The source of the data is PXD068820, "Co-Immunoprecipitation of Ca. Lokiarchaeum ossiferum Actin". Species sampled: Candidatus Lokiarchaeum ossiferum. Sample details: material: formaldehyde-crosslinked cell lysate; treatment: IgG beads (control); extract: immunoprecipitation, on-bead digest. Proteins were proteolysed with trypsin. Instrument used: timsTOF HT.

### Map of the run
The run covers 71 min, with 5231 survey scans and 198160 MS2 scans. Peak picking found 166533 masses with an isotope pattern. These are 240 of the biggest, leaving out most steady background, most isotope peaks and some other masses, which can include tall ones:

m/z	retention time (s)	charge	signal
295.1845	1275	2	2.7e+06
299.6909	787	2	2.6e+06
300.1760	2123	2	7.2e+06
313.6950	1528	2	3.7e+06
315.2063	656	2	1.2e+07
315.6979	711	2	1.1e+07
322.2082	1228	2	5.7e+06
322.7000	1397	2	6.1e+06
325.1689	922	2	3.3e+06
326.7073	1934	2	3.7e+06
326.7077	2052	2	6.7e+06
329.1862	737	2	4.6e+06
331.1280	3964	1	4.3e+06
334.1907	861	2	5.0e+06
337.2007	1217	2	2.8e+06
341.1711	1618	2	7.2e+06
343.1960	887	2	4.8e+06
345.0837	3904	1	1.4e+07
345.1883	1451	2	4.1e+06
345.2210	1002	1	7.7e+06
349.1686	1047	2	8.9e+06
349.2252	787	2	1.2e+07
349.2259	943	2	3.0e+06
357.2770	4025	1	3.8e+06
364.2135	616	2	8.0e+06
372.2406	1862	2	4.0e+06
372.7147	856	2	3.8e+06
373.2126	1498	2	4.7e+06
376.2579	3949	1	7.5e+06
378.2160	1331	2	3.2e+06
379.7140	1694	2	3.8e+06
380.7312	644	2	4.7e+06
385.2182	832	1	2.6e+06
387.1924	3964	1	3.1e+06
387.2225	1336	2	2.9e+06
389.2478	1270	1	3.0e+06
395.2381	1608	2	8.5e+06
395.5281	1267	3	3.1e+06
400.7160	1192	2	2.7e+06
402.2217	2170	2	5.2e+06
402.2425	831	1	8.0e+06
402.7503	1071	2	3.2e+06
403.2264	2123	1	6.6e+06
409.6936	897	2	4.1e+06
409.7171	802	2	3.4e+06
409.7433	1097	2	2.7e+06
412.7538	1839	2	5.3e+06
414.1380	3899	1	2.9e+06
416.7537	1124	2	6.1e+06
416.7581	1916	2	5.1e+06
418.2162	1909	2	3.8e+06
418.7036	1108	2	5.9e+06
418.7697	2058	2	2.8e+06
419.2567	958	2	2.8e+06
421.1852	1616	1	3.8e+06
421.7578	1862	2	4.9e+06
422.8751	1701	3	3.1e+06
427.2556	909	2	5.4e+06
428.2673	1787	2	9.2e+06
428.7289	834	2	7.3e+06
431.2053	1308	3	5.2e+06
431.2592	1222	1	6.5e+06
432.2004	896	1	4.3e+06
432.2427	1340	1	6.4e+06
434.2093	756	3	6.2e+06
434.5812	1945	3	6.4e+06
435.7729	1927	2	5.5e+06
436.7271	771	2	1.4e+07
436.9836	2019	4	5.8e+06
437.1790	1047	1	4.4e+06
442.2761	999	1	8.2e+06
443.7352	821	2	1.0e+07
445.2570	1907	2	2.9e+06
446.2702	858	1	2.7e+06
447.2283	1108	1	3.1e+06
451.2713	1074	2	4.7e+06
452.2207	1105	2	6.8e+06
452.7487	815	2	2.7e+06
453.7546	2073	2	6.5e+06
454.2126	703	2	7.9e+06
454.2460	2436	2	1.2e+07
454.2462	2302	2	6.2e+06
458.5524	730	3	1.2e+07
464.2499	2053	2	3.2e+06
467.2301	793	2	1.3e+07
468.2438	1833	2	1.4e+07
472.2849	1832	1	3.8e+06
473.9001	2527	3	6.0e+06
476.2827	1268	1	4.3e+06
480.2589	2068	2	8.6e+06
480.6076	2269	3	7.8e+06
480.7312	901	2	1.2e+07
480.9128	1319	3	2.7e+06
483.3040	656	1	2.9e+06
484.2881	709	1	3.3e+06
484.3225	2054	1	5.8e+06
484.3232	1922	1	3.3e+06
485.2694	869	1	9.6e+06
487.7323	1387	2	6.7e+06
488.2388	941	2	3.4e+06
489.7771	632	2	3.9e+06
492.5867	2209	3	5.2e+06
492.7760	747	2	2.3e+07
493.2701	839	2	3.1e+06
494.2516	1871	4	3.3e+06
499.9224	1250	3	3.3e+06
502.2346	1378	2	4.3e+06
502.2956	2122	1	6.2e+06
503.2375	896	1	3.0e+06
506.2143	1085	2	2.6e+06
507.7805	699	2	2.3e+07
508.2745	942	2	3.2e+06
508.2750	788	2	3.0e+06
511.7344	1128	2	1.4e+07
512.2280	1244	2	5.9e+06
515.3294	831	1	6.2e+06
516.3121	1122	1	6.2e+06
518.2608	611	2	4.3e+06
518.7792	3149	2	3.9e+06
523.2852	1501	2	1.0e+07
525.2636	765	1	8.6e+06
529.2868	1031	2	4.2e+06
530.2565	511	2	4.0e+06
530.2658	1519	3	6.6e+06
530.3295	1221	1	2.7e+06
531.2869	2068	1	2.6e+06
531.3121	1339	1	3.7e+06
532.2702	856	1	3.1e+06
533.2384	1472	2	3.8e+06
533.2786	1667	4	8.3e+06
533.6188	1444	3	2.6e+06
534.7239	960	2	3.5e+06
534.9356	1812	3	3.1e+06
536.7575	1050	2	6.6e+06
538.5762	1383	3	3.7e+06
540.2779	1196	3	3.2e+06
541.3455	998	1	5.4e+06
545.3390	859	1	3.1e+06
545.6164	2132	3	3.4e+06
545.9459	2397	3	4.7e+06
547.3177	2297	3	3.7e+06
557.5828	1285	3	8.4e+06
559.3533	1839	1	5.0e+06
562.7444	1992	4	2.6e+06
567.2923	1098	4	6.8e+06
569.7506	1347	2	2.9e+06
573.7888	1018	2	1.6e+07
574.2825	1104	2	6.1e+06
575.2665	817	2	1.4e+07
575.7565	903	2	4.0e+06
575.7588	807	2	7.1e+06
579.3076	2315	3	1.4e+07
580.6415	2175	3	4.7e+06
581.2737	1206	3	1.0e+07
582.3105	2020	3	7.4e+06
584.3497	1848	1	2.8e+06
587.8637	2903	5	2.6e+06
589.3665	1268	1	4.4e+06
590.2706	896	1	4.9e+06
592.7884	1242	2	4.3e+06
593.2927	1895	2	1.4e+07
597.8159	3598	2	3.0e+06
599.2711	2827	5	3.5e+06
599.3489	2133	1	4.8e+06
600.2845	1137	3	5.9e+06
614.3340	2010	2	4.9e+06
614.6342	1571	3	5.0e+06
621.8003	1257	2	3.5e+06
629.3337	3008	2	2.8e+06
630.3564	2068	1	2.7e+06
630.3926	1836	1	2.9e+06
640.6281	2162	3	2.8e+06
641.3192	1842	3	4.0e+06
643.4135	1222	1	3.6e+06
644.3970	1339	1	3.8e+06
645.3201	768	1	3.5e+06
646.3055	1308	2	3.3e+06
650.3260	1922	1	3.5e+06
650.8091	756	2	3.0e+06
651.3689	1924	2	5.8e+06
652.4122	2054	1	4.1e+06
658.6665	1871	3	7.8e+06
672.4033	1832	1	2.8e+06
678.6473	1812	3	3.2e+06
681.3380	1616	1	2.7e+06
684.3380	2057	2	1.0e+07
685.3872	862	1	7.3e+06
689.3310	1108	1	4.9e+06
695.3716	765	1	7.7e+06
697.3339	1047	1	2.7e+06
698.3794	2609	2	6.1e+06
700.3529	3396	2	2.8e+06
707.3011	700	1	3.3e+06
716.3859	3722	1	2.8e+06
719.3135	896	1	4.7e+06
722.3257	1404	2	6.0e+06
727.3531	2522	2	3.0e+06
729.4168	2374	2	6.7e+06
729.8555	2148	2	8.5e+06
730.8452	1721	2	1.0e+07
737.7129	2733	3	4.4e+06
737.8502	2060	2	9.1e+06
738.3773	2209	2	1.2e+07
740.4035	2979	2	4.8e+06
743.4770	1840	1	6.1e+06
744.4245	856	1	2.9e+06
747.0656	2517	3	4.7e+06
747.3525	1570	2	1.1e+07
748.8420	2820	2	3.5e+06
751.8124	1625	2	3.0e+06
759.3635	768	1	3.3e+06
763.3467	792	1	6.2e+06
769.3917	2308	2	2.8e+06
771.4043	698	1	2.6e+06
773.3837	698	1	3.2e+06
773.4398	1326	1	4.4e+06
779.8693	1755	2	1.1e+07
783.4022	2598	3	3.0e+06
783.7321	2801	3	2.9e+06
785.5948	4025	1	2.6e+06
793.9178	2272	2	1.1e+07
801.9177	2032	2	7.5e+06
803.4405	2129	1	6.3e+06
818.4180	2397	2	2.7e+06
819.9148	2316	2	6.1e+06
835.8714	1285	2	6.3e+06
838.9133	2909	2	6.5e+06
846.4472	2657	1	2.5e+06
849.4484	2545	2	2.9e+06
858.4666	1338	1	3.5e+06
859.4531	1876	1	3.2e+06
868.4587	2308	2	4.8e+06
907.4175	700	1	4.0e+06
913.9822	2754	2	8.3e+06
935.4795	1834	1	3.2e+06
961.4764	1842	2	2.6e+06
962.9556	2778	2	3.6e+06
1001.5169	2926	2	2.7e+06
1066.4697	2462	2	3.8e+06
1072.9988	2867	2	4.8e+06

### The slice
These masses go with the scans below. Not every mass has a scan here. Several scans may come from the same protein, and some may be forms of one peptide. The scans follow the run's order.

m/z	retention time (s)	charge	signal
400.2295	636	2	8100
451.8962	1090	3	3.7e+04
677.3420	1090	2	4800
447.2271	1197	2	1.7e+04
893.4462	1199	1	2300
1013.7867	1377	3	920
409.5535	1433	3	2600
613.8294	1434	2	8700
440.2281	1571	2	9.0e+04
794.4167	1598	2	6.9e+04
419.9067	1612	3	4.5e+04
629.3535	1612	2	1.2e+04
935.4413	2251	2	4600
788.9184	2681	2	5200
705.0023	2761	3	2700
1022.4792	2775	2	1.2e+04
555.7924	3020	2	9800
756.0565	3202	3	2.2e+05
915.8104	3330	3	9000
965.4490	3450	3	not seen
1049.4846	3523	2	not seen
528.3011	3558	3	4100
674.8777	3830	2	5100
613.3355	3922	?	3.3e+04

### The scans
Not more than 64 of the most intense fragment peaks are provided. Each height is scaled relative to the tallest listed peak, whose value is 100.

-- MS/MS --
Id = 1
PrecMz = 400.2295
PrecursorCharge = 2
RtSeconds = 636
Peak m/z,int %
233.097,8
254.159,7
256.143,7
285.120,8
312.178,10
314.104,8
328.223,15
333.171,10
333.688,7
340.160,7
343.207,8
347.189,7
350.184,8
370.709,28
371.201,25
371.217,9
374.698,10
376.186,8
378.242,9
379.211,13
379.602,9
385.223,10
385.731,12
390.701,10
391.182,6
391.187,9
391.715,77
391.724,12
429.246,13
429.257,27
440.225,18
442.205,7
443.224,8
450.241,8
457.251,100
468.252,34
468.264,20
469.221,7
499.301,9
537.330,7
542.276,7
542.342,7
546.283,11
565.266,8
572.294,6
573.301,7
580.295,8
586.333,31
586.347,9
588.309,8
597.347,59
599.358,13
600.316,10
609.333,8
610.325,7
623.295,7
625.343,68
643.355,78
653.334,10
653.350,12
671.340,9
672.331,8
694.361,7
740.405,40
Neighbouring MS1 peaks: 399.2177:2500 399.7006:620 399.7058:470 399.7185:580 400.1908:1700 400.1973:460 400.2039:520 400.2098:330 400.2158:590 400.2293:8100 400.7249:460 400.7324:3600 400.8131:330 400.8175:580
Hits:
1. RGSGVPAR 98%
Marked peaks:
ion	m/z
y3	343.207
parent-NH3 2+	391.715
a5	429.257
b5-NH3	440.225
b5	457.251
y5	499.301
y6	586.333
a7	597.347
b7	625.343
y7	643.355

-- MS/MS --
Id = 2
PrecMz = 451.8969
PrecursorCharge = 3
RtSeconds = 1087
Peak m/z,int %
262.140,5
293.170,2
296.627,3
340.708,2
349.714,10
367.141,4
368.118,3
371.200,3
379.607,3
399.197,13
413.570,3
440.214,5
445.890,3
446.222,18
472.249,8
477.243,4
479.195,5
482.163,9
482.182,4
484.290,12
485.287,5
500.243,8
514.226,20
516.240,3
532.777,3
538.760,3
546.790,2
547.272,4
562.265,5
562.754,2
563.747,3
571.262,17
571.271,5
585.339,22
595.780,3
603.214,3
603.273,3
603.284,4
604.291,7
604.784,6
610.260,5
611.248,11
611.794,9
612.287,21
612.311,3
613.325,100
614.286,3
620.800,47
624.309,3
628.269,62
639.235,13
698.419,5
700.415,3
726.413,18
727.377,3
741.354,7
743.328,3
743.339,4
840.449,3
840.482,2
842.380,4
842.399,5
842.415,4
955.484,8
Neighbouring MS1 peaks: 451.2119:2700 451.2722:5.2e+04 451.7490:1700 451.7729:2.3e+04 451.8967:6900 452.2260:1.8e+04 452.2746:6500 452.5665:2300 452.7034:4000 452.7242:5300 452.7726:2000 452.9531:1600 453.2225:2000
Hits:
1. LVRDELNDHDK 99%
Marked peaks:
ion	m/z
y2	262.140
int DHD	368.118
y3	399.197
parent-H2O 3+	445.890
parent-NH3 3+	446.222
int NDHD	482.163
b4	484.290
int VRDE	500.243
y4	514.226
y9-H2O 2+	562.265
y9-NH3 2+	562.754
y9 2+	571.262
a5	585.339
b10-NH3 2+	595.780
b10 2+	604.291
y5-H2O	610.260
y5-NH3	611.248
y10-H2O 2+	611.794
y10-NH3 2+	612.287
b5	613.325
y10 2+	620.800
y5	628.269
a6	698.419
b6	726.413
y6	741.354
b7	840.449
b8	955.484

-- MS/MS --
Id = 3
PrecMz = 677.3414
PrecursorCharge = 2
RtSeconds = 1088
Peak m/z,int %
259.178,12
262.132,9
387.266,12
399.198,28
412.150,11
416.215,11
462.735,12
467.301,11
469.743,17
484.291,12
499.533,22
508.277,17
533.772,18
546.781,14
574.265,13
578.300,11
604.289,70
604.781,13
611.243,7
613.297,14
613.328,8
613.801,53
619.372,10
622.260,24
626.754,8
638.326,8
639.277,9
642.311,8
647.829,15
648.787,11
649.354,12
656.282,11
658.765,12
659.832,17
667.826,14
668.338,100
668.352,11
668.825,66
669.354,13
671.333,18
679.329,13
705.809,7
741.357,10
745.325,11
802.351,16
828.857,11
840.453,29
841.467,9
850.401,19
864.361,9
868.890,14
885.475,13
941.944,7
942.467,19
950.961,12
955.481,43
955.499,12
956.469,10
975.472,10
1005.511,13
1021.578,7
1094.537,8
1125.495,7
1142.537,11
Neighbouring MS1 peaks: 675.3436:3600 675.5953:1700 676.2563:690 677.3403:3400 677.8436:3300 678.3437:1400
The same neutral mass as scan 2, at another charge and at about the same time. The peaks in common include scan 2's b4, b5, b7, b8, b10 2+, y3 and y6.
Hits:
1. LVRDELNDHDK 99%
Marked peaks:
ion	m/z
y3	399.198
b4	484.291
b9 2+	546.781
b10 2+	604.289
y5-NH3	611.243
b5	613.328
parent-H2O 2+	668.338
parent-NH3 2+	668.825
y6	741.357
b7	840.453
b8	955.481

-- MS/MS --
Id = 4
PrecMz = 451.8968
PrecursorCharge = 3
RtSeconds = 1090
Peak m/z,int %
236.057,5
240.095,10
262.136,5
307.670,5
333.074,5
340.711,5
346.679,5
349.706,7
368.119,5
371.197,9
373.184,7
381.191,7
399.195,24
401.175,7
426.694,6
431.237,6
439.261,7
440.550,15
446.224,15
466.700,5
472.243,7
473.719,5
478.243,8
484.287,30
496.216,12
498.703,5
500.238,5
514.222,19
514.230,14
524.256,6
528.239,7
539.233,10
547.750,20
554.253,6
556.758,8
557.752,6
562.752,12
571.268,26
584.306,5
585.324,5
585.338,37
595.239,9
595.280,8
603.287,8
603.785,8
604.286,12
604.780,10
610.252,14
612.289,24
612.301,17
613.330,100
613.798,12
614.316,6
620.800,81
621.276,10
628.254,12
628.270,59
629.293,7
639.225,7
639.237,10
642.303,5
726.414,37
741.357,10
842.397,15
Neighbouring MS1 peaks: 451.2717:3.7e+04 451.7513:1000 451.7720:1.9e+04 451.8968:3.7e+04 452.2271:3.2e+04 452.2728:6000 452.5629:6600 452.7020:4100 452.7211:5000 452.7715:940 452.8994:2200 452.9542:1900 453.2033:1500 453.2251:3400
The same precursor as scan 2 and at about the same time. The peaks in common include that scan's b10 2+, y2, y3, y4, y5, y6, y9 2+ and y10 2+.
Hits:
1. LVRDELNDHDK 99%
Marked peaks:
ion	m/z
y2	262.136
int DHD	368.119
y3-H2O	381.191
y3	399.195
int RDE	401.175
y7-H2O 2+	426.694
parent-NH3 3+	446.224
b8 2+	478.243
b4	484.287
y4-H2O	496.216
y4	514.222
y9-NH3 2+	562.752
y9 2+	571.268
a5	585.338
b10-H2O 2+	595.280
b10 2+	604.286
y5-H2O	610.252
y10-NH3 2+	612.289
b5	613.330
y10 2+	620.800
y5	628.270
b6	726.414
y6	741.357

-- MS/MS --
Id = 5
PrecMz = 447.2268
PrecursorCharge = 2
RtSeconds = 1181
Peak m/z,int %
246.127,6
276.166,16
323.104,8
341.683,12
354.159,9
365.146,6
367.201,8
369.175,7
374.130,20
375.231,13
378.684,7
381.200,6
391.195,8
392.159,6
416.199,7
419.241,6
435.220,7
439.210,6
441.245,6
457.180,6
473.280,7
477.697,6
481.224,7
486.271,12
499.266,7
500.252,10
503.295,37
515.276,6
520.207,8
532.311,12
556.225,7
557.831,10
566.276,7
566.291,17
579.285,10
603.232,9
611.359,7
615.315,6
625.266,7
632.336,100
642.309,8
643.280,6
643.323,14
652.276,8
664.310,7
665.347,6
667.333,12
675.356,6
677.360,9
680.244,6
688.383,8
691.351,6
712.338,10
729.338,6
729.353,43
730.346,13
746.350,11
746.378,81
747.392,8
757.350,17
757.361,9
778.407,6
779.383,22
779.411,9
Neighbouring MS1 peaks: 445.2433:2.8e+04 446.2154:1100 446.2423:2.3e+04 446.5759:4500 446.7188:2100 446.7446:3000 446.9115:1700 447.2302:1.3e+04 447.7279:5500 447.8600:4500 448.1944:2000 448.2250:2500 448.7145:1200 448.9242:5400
Hits:
1. FNEQVTR 95%
Marked peaks:
ion	m/z
y2	276.166
b3-NH3	374.130
y3	375.231
y4-NH3	486.271
y4	503.295
y5-NH3	615.315
y5	632.336
y6-NH3	729.353
y6	746.378

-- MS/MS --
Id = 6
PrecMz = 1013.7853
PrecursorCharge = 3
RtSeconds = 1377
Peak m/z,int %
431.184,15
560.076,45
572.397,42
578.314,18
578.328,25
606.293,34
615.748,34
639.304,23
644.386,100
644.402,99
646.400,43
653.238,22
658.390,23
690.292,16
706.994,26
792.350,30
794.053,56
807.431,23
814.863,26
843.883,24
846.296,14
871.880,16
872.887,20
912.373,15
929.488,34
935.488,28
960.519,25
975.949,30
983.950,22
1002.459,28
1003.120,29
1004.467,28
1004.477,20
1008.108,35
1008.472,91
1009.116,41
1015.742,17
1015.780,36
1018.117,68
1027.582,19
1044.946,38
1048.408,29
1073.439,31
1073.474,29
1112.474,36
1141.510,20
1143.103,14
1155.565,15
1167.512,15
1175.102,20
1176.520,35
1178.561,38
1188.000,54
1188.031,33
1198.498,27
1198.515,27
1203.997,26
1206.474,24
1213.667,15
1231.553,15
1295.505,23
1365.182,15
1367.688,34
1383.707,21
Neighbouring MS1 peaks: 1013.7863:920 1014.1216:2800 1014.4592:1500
Hits: no peptide assigned

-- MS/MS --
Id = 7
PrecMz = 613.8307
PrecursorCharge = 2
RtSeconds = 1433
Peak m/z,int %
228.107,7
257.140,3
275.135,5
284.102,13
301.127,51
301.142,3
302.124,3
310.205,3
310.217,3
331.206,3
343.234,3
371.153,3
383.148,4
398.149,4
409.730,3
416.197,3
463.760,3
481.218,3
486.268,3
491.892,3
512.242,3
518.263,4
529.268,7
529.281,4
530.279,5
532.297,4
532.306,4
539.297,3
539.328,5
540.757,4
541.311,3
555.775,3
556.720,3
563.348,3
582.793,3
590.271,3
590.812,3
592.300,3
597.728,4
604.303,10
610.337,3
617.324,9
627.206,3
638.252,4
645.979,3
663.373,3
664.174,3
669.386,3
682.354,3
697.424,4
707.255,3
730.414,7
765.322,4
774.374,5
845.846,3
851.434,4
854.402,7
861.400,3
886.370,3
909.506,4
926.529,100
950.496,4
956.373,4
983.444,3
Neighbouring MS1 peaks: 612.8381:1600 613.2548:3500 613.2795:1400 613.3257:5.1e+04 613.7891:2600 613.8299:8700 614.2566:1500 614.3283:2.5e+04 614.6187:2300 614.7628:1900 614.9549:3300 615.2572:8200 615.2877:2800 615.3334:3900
Hits:
1. YHPVLVNEQK 98%
Marked peaks:
ion	m/z
b2	301.127
y8 2+	463.760
y4	518.263
y9 2+	532.297
b5	610.337
y5	617.324
y6	730.414
y8-NH3	909.506
y8	926.529

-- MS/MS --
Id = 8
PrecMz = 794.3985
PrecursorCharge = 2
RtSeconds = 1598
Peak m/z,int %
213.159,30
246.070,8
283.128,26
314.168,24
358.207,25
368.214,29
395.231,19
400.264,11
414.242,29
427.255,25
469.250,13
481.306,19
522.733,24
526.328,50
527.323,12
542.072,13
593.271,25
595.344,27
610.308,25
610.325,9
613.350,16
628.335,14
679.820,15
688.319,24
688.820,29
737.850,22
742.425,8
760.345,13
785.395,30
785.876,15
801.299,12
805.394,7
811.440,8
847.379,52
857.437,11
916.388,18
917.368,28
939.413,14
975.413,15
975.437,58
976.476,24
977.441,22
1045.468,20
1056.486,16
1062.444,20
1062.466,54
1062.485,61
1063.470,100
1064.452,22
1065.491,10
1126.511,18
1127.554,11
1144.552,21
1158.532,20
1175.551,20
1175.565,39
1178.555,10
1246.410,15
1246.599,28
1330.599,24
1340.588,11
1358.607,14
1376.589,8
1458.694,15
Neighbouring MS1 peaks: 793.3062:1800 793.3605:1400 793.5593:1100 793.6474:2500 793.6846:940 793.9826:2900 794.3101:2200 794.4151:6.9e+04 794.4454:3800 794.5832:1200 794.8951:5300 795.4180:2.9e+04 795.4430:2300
Hits:
1. IVEAISQSEDASNPK 99%
Marked peaks:
ion	m/z
b2	213.159
int EAI	314.168
y3	358.207
b4-H2O	395.231
y10-H2O 2+	522.733
b5	526.328
b6-H2O	595.344
b6	613.350
y13 2+	688.319
y13 2+ M+1	688.820
y14 2+	737.850
y7	760.345
parent-H2O 2+	785.395
parent-NH3 2+	785.876
y8	847.379
y9	975.437
y10	1062.466
y11-NH3	1158.532
y11	1175.551
y12	1246.599
y13-NH3	1358.607

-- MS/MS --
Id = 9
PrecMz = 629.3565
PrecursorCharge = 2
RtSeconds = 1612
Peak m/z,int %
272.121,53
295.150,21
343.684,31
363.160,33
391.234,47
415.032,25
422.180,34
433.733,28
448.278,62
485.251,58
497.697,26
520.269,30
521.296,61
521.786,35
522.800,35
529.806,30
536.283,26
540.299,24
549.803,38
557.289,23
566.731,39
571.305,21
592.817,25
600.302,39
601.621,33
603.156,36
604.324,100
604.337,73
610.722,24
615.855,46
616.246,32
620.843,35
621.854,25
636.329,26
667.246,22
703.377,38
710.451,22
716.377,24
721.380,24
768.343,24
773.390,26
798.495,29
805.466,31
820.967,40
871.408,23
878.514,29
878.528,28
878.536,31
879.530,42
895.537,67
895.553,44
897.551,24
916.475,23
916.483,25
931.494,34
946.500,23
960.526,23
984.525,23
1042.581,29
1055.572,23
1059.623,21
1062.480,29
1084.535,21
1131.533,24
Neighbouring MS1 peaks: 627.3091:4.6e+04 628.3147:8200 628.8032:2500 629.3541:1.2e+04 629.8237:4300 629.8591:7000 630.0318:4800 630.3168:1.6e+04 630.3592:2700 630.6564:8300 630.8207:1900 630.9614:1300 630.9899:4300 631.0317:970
Hits:
1. AQYPASIRPVR 90%
Marked peaks:
ion	m/z
b3	363.160
y7-NH3 2+	391.234
y8 2+	448.278
y9-NH3 2+	521.296
y9 2+	529.806
parent-NH3 2+	620.843
y7	798.495
y8-NH3	878.514
y8	895.553
b9	984.525

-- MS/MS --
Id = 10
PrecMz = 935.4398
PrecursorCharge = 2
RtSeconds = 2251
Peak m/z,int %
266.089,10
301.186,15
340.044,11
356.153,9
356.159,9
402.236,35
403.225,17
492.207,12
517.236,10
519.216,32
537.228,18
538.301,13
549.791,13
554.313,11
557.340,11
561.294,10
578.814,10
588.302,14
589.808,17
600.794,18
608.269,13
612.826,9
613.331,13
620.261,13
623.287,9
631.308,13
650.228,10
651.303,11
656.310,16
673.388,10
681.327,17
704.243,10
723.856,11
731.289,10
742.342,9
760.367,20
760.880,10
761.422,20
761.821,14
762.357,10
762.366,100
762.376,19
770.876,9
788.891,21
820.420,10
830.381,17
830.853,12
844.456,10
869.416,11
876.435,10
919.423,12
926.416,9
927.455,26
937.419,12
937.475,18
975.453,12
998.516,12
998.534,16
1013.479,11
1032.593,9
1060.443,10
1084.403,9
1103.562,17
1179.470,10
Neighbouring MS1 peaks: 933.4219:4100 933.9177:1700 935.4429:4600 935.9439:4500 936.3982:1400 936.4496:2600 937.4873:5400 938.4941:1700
Hits:
1. NASTYTESDDLASITPGK 90%
Marked peaks:
ion	m/z
y3	301.186
b4-H2O	356.159
y4	402.236
b5-H2O	519.216
b5	537.228
b6-H2O	620.261
y7	673.388
y17-H2O 2+	869.416
y10-H2O	998.516
b10	1084.403
y11	1103.562
b11-H2O	1179.470

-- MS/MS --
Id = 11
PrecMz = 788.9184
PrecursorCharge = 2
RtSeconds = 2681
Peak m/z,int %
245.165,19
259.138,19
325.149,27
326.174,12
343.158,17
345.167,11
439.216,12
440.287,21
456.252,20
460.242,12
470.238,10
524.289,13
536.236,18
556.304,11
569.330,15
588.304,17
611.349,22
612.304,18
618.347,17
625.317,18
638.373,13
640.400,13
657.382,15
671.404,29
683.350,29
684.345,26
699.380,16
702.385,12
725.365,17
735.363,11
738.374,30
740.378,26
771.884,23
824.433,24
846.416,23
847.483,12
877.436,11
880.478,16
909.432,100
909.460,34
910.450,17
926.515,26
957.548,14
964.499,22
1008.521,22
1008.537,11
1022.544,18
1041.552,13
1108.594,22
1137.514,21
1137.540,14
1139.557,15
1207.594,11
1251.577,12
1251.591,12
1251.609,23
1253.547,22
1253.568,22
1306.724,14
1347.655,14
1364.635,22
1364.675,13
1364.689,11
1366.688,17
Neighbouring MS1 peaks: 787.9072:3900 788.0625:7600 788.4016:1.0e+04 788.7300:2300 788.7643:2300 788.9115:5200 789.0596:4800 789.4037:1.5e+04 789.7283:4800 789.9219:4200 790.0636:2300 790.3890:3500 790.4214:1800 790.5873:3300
Hits:
1. VILNDISSFQTDPK 99%
Marked peaks:
ion	m/z
b4	440.287
y4	460.242
y5	588.304
y6	735.363
y8	909.432
y10	1137.540
y11	1251.591
y12-NH3	1347.655
y12	1364.675

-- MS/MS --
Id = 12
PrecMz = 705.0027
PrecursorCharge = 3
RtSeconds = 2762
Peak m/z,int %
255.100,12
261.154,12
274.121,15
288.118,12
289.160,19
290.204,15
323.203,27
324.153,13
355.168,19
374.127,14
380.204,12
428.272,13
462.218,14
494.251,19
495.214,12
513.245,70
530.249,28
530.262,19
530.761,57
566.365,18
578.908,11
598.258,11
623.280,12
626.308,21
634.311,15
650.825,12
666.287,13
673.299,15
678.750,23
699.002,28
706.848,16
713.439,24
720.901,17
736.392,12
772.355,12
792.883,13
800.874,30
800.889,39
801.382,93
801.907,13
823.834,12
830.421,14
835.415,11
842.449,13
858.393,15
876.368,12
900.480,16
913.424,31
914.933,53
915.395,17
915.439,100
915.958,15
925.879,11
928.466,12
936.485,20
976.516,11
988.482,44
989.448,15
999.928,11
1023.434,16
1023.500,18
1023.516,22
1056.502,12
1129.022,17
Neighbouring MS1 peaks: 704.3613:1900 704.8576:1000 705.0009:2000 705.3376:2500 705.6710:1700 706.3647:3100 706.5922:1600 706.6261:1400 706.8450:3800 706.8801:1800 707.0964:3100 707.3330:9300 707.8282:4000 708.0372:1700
Hits:
1. HFLDPMVVDIRPC[Carbamidomethyl]EDNR 90%
Marked peaks:
ion	m/z
y2	289.160
b3-H2O	380.204
b4	513.245
y8 2+	530.249
parent-H2O 3+	699.002
y13 2+	800.889
y14 2+	858.393
y15 2+	914.933
y15 2+ M+1	915.439
y16 2+	988.482

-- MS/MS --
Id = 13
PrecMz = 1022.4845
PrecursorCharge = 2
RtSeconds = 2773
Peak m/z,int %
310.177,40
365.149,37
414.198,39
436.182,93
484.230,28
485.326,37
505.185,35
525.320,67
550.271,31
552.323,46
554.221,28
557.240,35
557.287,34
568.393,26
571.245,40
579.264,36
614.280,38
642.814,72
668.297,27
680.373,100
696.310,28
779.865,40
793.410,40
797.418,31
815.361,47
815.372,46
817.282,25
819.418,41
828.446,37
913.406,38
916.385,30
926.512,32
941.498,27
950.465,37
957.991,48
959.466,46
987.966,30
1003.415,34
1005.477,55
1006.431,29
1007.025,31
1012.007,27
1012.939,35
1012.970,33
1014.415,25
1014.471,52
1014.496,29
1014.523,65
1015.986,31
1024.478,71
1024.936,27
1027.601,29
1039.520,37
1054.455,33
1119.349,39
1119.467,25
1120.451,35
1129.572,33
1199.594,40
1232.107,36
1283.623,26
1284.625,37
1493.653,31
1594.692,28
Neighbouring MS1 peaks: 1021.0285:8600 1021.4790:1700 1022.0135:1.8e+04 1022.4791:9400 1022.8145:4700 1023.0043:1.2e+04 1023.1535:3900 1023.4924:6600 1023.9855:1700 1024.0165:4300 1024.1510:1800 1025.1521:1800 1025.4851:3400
Hits:
1. TTLVHQFVDSTFENDYK 90%
Marked peaks:
ion	m/z
y2	310.177
b5	552.323
y5	668.297
b6	680.373
y6	815.361
b8	926.512

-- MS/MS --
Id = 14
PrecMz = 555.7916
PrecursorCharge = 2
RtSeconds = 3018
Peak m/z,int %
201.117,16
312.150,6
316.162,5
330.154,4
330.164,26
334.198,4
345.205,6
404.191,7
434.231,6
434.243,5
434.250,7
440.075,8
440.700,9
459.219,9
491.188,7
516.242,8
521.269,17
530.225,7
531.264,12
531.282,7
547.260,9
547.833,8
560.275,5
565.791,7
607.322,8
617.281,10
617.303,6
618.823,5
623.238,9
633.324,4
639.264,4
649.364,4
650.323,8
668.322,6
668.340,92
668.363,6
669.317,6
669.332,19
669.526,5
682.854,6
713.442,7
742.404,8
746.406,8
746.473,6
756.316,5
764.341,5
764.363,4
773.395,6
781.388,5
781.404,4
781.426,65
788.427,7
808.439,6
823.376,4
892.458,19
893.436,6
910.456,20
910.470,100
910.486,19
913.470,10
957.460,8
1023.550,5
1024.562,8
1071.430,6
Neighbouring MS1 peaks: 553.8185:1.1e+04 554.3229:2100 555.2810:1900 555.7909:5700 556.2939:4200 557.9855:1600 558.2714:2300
Hits:
1. SIEIFSTWK 99%
Marked peaks:
ion	m/z
b3-H2O	312.150
y2-NH3	316.162
b3	330.164
y3	434.243
y4	521.269
y5-H2O	650.323
y5	668.340
y6	781.426
y7-H2O	892.458
y7-NH3	893.436
y7	910.470
y8	1023.550

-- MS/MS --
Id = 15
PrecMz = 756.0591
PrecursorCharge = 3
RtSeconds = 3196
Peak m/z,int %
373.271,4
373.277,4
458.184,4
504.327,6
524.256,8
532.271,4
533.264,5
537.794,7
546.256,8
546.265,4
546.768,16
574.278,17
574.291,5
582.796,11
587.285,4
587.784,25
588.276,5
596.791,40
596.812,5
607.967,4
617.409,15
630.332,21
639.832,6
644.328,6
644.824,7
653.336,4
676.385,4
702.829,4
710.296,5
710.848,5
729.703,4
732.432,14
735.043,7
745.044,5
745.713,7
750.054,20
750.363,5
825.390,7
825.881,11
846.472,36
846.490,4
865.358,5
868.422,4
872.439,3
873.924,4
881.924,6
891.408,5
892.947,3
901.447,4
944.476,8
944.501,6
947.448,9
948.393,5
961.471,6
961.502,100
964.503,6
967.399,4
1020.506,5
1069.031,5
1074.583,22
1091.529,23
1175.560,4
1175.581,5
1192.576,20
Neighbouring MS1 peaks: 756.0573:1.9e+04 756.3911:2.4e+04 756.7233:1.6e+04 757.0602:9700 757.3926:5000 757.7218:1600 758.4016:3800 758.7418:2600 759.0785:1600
Hits:
1. IITHPNFN[Ammonia-loss]GNTLDNDIMLIK 35%
2. IITHPNFNGN[Ammonia-loss]TLDNDIMLIK 35%
3. IITHPN[Ammonia-loss]FNGNTLDNDIMLIK 5%
The site of the modification is ambiguous.
Marked peaks, taking the likeliest candidate:
ion	m/z
y3	373.277
y4	504.327
y9 2+	537.794
b10 2+	546.265
b11-H2O 2+	587.784
b11-NH3 2+	588.276
b11 2+	596.791
y5	617.409
b12-H2O 2+	644.328
b12-NH3 2+	644.824
b12 2+	653.336
b6	676.385
b13 2+	710.848
y6	732.432
parent-H2O 3+	750.054
b15 2+	825.390
y7	846.472
b16 2+	881.924
y16-NH3 2+	892.947
y16 2+	901.447
y8-NH3	944.476
b17 2+	947.448
y17-NH3 2+	961.471
y8	961.502
y18 2+	1020.506
y9	1074.583
b10	1091.529
b11-NH3	1175.560
b11	1192.576

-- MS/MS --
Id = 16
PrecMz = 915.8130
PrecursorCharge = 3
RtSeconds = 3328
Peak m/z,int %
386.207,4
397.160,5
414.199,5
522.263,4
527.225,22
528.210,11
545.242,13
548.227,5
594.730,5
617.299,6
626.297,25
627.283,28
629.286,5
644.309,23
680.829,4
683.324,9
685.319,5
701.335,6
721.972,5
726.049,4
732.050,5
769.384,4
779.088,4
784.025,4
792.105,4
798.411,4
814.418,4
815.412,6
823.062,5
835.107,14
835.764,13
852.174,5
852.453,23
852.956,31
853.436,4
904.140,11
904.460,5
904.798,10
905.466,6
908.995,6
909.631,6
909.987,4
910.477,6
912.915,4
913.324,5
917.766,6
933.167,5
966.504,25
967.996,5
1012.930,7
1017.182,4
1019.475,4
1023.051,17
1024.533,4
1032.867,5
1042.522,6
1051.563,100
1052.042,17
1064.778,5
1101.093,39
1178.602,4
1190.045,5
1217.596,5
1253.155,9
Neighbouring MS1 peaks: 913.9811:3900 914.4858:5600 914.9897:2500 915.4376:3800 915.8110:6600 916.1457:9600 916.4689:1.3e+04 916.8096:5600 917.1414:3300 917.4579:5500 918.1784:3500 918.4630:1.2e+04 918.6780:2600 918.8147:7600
Hits:
1. EIGNMVGLDLPINPTSHEAAITEPVK 90%
Marked peaks:
ion	m/z
a4	386.207
b4	414.199
b5-H2O	527.225
b5-NH3	528.210
b5	545.242
b6-H2O	626.297
b6-NH3	627.283
b6	644.309
b7-H2O	683.324
b7	701.335
b8	814.418
y24 3+	835.107
y16 2+	852.453
y16 2+ M+1	852.956
y17 2+	908.995
y18 2+	966.504
y19 2+	1023.051
b10	1042.522
y20 2+	1051.563
y21 2+	1101.093

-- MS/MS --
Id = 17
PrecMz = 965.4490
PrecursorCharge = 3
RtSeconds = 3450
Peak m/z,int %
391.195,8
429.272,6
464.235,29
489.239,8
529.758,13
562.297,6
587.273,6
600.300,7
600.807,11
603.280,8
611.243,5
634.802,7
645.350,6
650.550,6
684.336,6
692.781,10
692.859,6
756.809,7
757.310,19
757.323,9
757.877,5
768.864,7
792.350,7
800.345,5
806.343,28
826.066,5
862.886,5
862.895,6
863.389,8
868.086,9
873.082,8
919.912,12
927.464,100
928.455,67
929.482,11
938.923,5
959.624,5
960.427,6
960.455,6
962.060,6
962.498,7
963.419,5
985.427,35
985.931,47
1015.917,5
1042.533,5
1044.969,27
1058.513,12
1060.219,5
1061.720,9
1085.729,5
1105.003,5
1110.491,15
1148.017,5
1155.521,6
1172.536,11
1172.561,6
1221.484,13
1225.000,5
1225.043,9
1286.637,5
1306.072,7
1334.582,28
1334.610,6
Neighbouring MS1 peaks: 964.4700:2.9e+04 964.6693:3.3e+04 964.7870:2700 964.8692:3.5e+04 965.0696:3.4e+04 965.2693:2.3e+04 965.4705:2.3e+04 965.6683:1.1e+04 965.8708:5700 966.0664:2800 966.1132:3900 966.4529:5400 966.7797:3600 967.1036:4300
Hits:
1. ILGYDLMAYDFGGQSEYREQYFTK 90%
Marked peaks:
ion	m/z
b5	562.297
y17 2+	1044.969
b19 2+	1105.003
y18 2+	1110.491
b10	1155.521
y21 2+	1306.072
y22 2+	1334.582

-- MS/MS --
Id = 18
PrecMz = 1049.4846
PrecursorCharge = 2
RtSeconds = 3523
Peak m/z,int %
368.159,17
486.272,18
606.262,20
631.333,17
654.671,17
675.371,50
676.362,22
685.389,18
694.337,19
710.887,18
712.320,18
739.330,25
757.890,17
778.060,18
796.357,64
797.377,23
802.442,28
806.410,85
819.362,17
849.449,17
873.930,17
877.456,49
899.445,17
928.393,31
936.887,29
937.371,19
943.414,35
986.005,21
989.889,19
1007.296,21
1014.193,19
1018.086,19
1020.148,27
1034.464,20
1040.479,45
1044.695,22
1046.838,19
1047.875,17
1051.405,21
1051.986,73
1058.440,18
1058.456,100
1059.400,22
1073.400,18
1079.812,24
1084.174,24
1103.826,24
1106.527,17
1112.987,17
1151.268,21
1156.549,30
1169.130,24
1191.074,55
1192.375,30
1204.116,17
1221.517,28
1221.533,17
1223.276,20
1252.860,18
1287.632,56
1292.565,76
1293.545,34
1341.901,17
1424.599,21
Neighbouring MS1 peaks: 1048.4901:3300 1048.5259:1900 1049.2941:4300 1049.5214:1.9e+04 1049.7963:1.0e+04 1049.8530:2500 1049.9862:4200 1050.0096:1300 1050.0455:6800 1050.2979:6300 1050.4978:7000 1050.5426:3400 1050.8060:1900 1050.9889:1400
Hits:
1. ILGYDLMAYDFGGQSEYR 90%
Marked peaks:
ion	m/z
b6	675.371
y6	739.330
y7	796.357
b7	806.410
a8	849.449
b8	877.456
y8	943.414
parent-H2O 2+	1040.479
y9	1058.456
y10	1221.517
y11	1292.565

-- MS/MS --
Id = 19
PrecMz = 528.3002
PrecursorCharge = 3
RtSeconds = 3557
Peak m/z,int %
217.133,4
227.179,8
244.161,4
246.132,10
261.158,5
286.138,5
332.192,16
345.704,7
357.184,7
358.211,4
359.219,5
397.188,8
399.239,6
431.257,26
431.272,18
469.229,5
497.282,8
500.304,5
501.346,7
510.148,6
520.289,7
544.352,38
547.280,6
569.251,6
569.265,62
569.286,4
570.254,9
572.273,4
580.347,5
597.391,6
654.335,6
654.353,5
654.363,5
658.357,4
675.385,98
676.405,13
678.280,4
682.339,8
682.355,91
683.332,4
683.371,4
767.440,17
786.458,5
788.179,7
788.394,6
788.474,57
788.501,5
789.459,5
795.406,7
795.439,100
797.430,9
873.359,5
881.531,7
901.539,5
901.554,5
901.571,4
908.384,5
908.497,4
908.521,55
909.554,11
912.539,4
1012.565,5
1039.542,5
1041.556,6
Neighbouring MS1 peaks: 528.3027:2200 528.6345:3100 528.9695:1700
Hits:
1. RAEPDILLMLVANK 99%
Marked peaks:
ion	m/z
y2	261.158
y3	332.192
b3	357.184
y4	431.257
b9 2+	520.289
y5	544.352
b5	569.265
a6	654.353
y6-NH3	658.357
y6	675.385
b6	682.355
a7	767.440
y7	788.474
b7	795.439
y8	901.554
b8	908.521
b9	1039.542

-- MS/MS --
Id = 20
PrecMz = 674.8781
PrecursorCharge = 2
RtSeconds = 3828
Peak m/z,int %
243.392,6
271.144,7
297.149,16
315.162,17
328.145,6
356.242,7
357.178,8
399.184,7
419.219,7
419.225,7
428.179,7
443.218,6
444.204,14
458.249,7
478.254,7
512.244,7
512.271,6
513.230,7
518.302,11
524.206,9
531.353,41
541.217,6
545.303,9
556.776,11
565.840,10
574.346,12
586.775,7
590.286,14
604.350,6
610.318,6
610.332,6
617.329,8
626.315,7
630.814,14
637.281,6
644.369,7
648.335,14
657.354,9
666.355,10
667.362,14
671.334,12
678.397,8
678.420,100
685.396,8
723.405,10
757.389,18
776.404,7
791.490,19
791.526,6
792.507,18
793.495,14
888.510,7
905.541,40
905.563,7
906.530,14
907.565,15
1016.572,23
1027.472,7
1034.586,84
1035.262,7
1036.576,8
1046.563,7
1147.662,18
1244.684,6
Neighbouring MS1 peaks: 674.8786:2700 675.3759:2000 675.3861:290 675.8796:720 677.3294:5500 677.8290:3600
Hits:
1. NSIENLFSLALK 99%
Marked peaks:
ion	m/z
b3	315.162
int IEN	357.178
int FSLA	419.225
b4	444.204
y5	531.353
b5-NH3	541.217
y10 2+	574.346
parent-NH3 2+	666.355
b6	671.334
y6	678.420
y7	791.490
y8-NH3	888.510
y8	905.541
y9-H2O	1016.572
y9	1034.586
y10	1147.662

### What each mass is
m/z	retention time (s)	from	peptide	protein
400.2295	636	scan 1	RGSGVPAR	-
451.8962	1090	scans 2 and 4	LVRDELNDHDK	D-amino acid dehydrogenase (A0ABY6HYB0)
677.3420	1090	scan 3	LVRDELNDHDK	D-amino acid dehydrogenase (A0ABY6HYB0)
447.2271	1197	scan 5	FNEQVTR	D-amino acid dehydrogenase (A0ABY6HYB0)
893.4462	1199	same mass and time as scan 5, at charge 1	FNEQVTR	D-amino acid dehydrogenase (A0ABY6HYB0)
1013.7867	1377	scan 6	not assigned	-
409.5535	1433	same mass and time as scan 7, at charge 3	YHPVLVNEQK	phenylalanine--tRNA ligase (A0ABY6HRR2)
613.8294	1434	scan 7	YHPVLVNEQK	phenylalanine--tRNA ligase (A0ABY6HRR2)
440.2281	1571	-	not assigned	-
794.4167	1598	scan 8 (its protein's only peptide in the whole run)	IVEAISQSEDASNPK	Molybdopterin-guanine dinucleotide biosynthesis protein B (MobB) domain-containing protein (A0ABY6HNP6) (rests on one peptide)
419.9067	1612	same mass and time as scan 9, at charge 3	AQYPASIRPVR	F420-non-reducing hydrogenase vhc iron-sulfur subunit D (A0ABY6HY36)
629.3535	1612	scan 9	AQYPASIRPVR	F420-non-reducing hydrogenase vhc iron-sulfur subunit D (A0ABY6HY36)
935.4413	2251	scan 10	NASTYTESDDLASITPGK	GTP-binding protein (A0ABY6HKA3)
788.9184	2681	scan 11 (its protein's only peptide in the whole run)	VILNDISSFQTDPK	dihydropteroate synthase (A0ABY6HZI7) (rests on one peptide)
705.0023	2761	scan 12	HFLDPMVVDIRPC[Carbamidomethyl]EDNR	D-amino acid dehydrogenase (A0ABY6HYB0)
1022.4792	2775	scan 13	TTLVHQFVDSTFENDYK	Roadblock/LAMTOR2 domain-containing protein (A0ABY6HTH6)
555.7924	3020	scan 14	SIEIFSTWK	D-amino acid dehydrogenase (A0ABY6HYB0)
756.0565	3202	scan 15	IITHPNFN[Ammonia-loss]GNTLDNDIMLIK (only a guess)	Trypsin (P00761) of Sus scrofa, a contaminant, if the peptide is right
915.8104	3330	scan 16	EIGNMVGLDLPINPTSHEAAITEPVK	D-amino acid dehydrogenase (A0ABY6HYB0)
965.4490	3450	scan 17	ILGYDLMAYDFGGQSEYREQYFTK	Uncharacterized protein (A0ABY6HW21)
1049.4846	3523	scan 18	ILGYDLMAYDFGGQSEYR	Uncharacterized protein (A0ABY6HW21)
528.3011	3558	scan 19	RAEPDILLMLVANK	Roadblock/LAMTOR2 domain-containing protein (A0ABY6HTH6)
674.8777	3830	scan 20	NSIENLFSLALK	Uncharacterized protein (A0ABY6HW21)
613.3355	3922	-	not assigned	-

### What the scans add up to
- Scans 2, 3, 4, 5, 12, 14 and 16: 5 peptides of D-amino acid dehydrogenase (NEF87_004804, A0ABY6HYB0). These scans cover residues 66-74, 169-175, 208-250 and 359-369 of its 388 residues.
- Scans 13 and 19: 2 peptides of Roadblock/LAMTOR2 domain-containing protein (NEF87_002141, A0ABY6HTH6). These scans cover residues 173-189 and 261-274 of its 332 residues.
- Scans 17, 18 and 20: 3 peptides of Uncharacterized protein (NEF87_003044, A0ABY6HW21). These scans cover residues 143-166 and 261-272 of its 400 residues.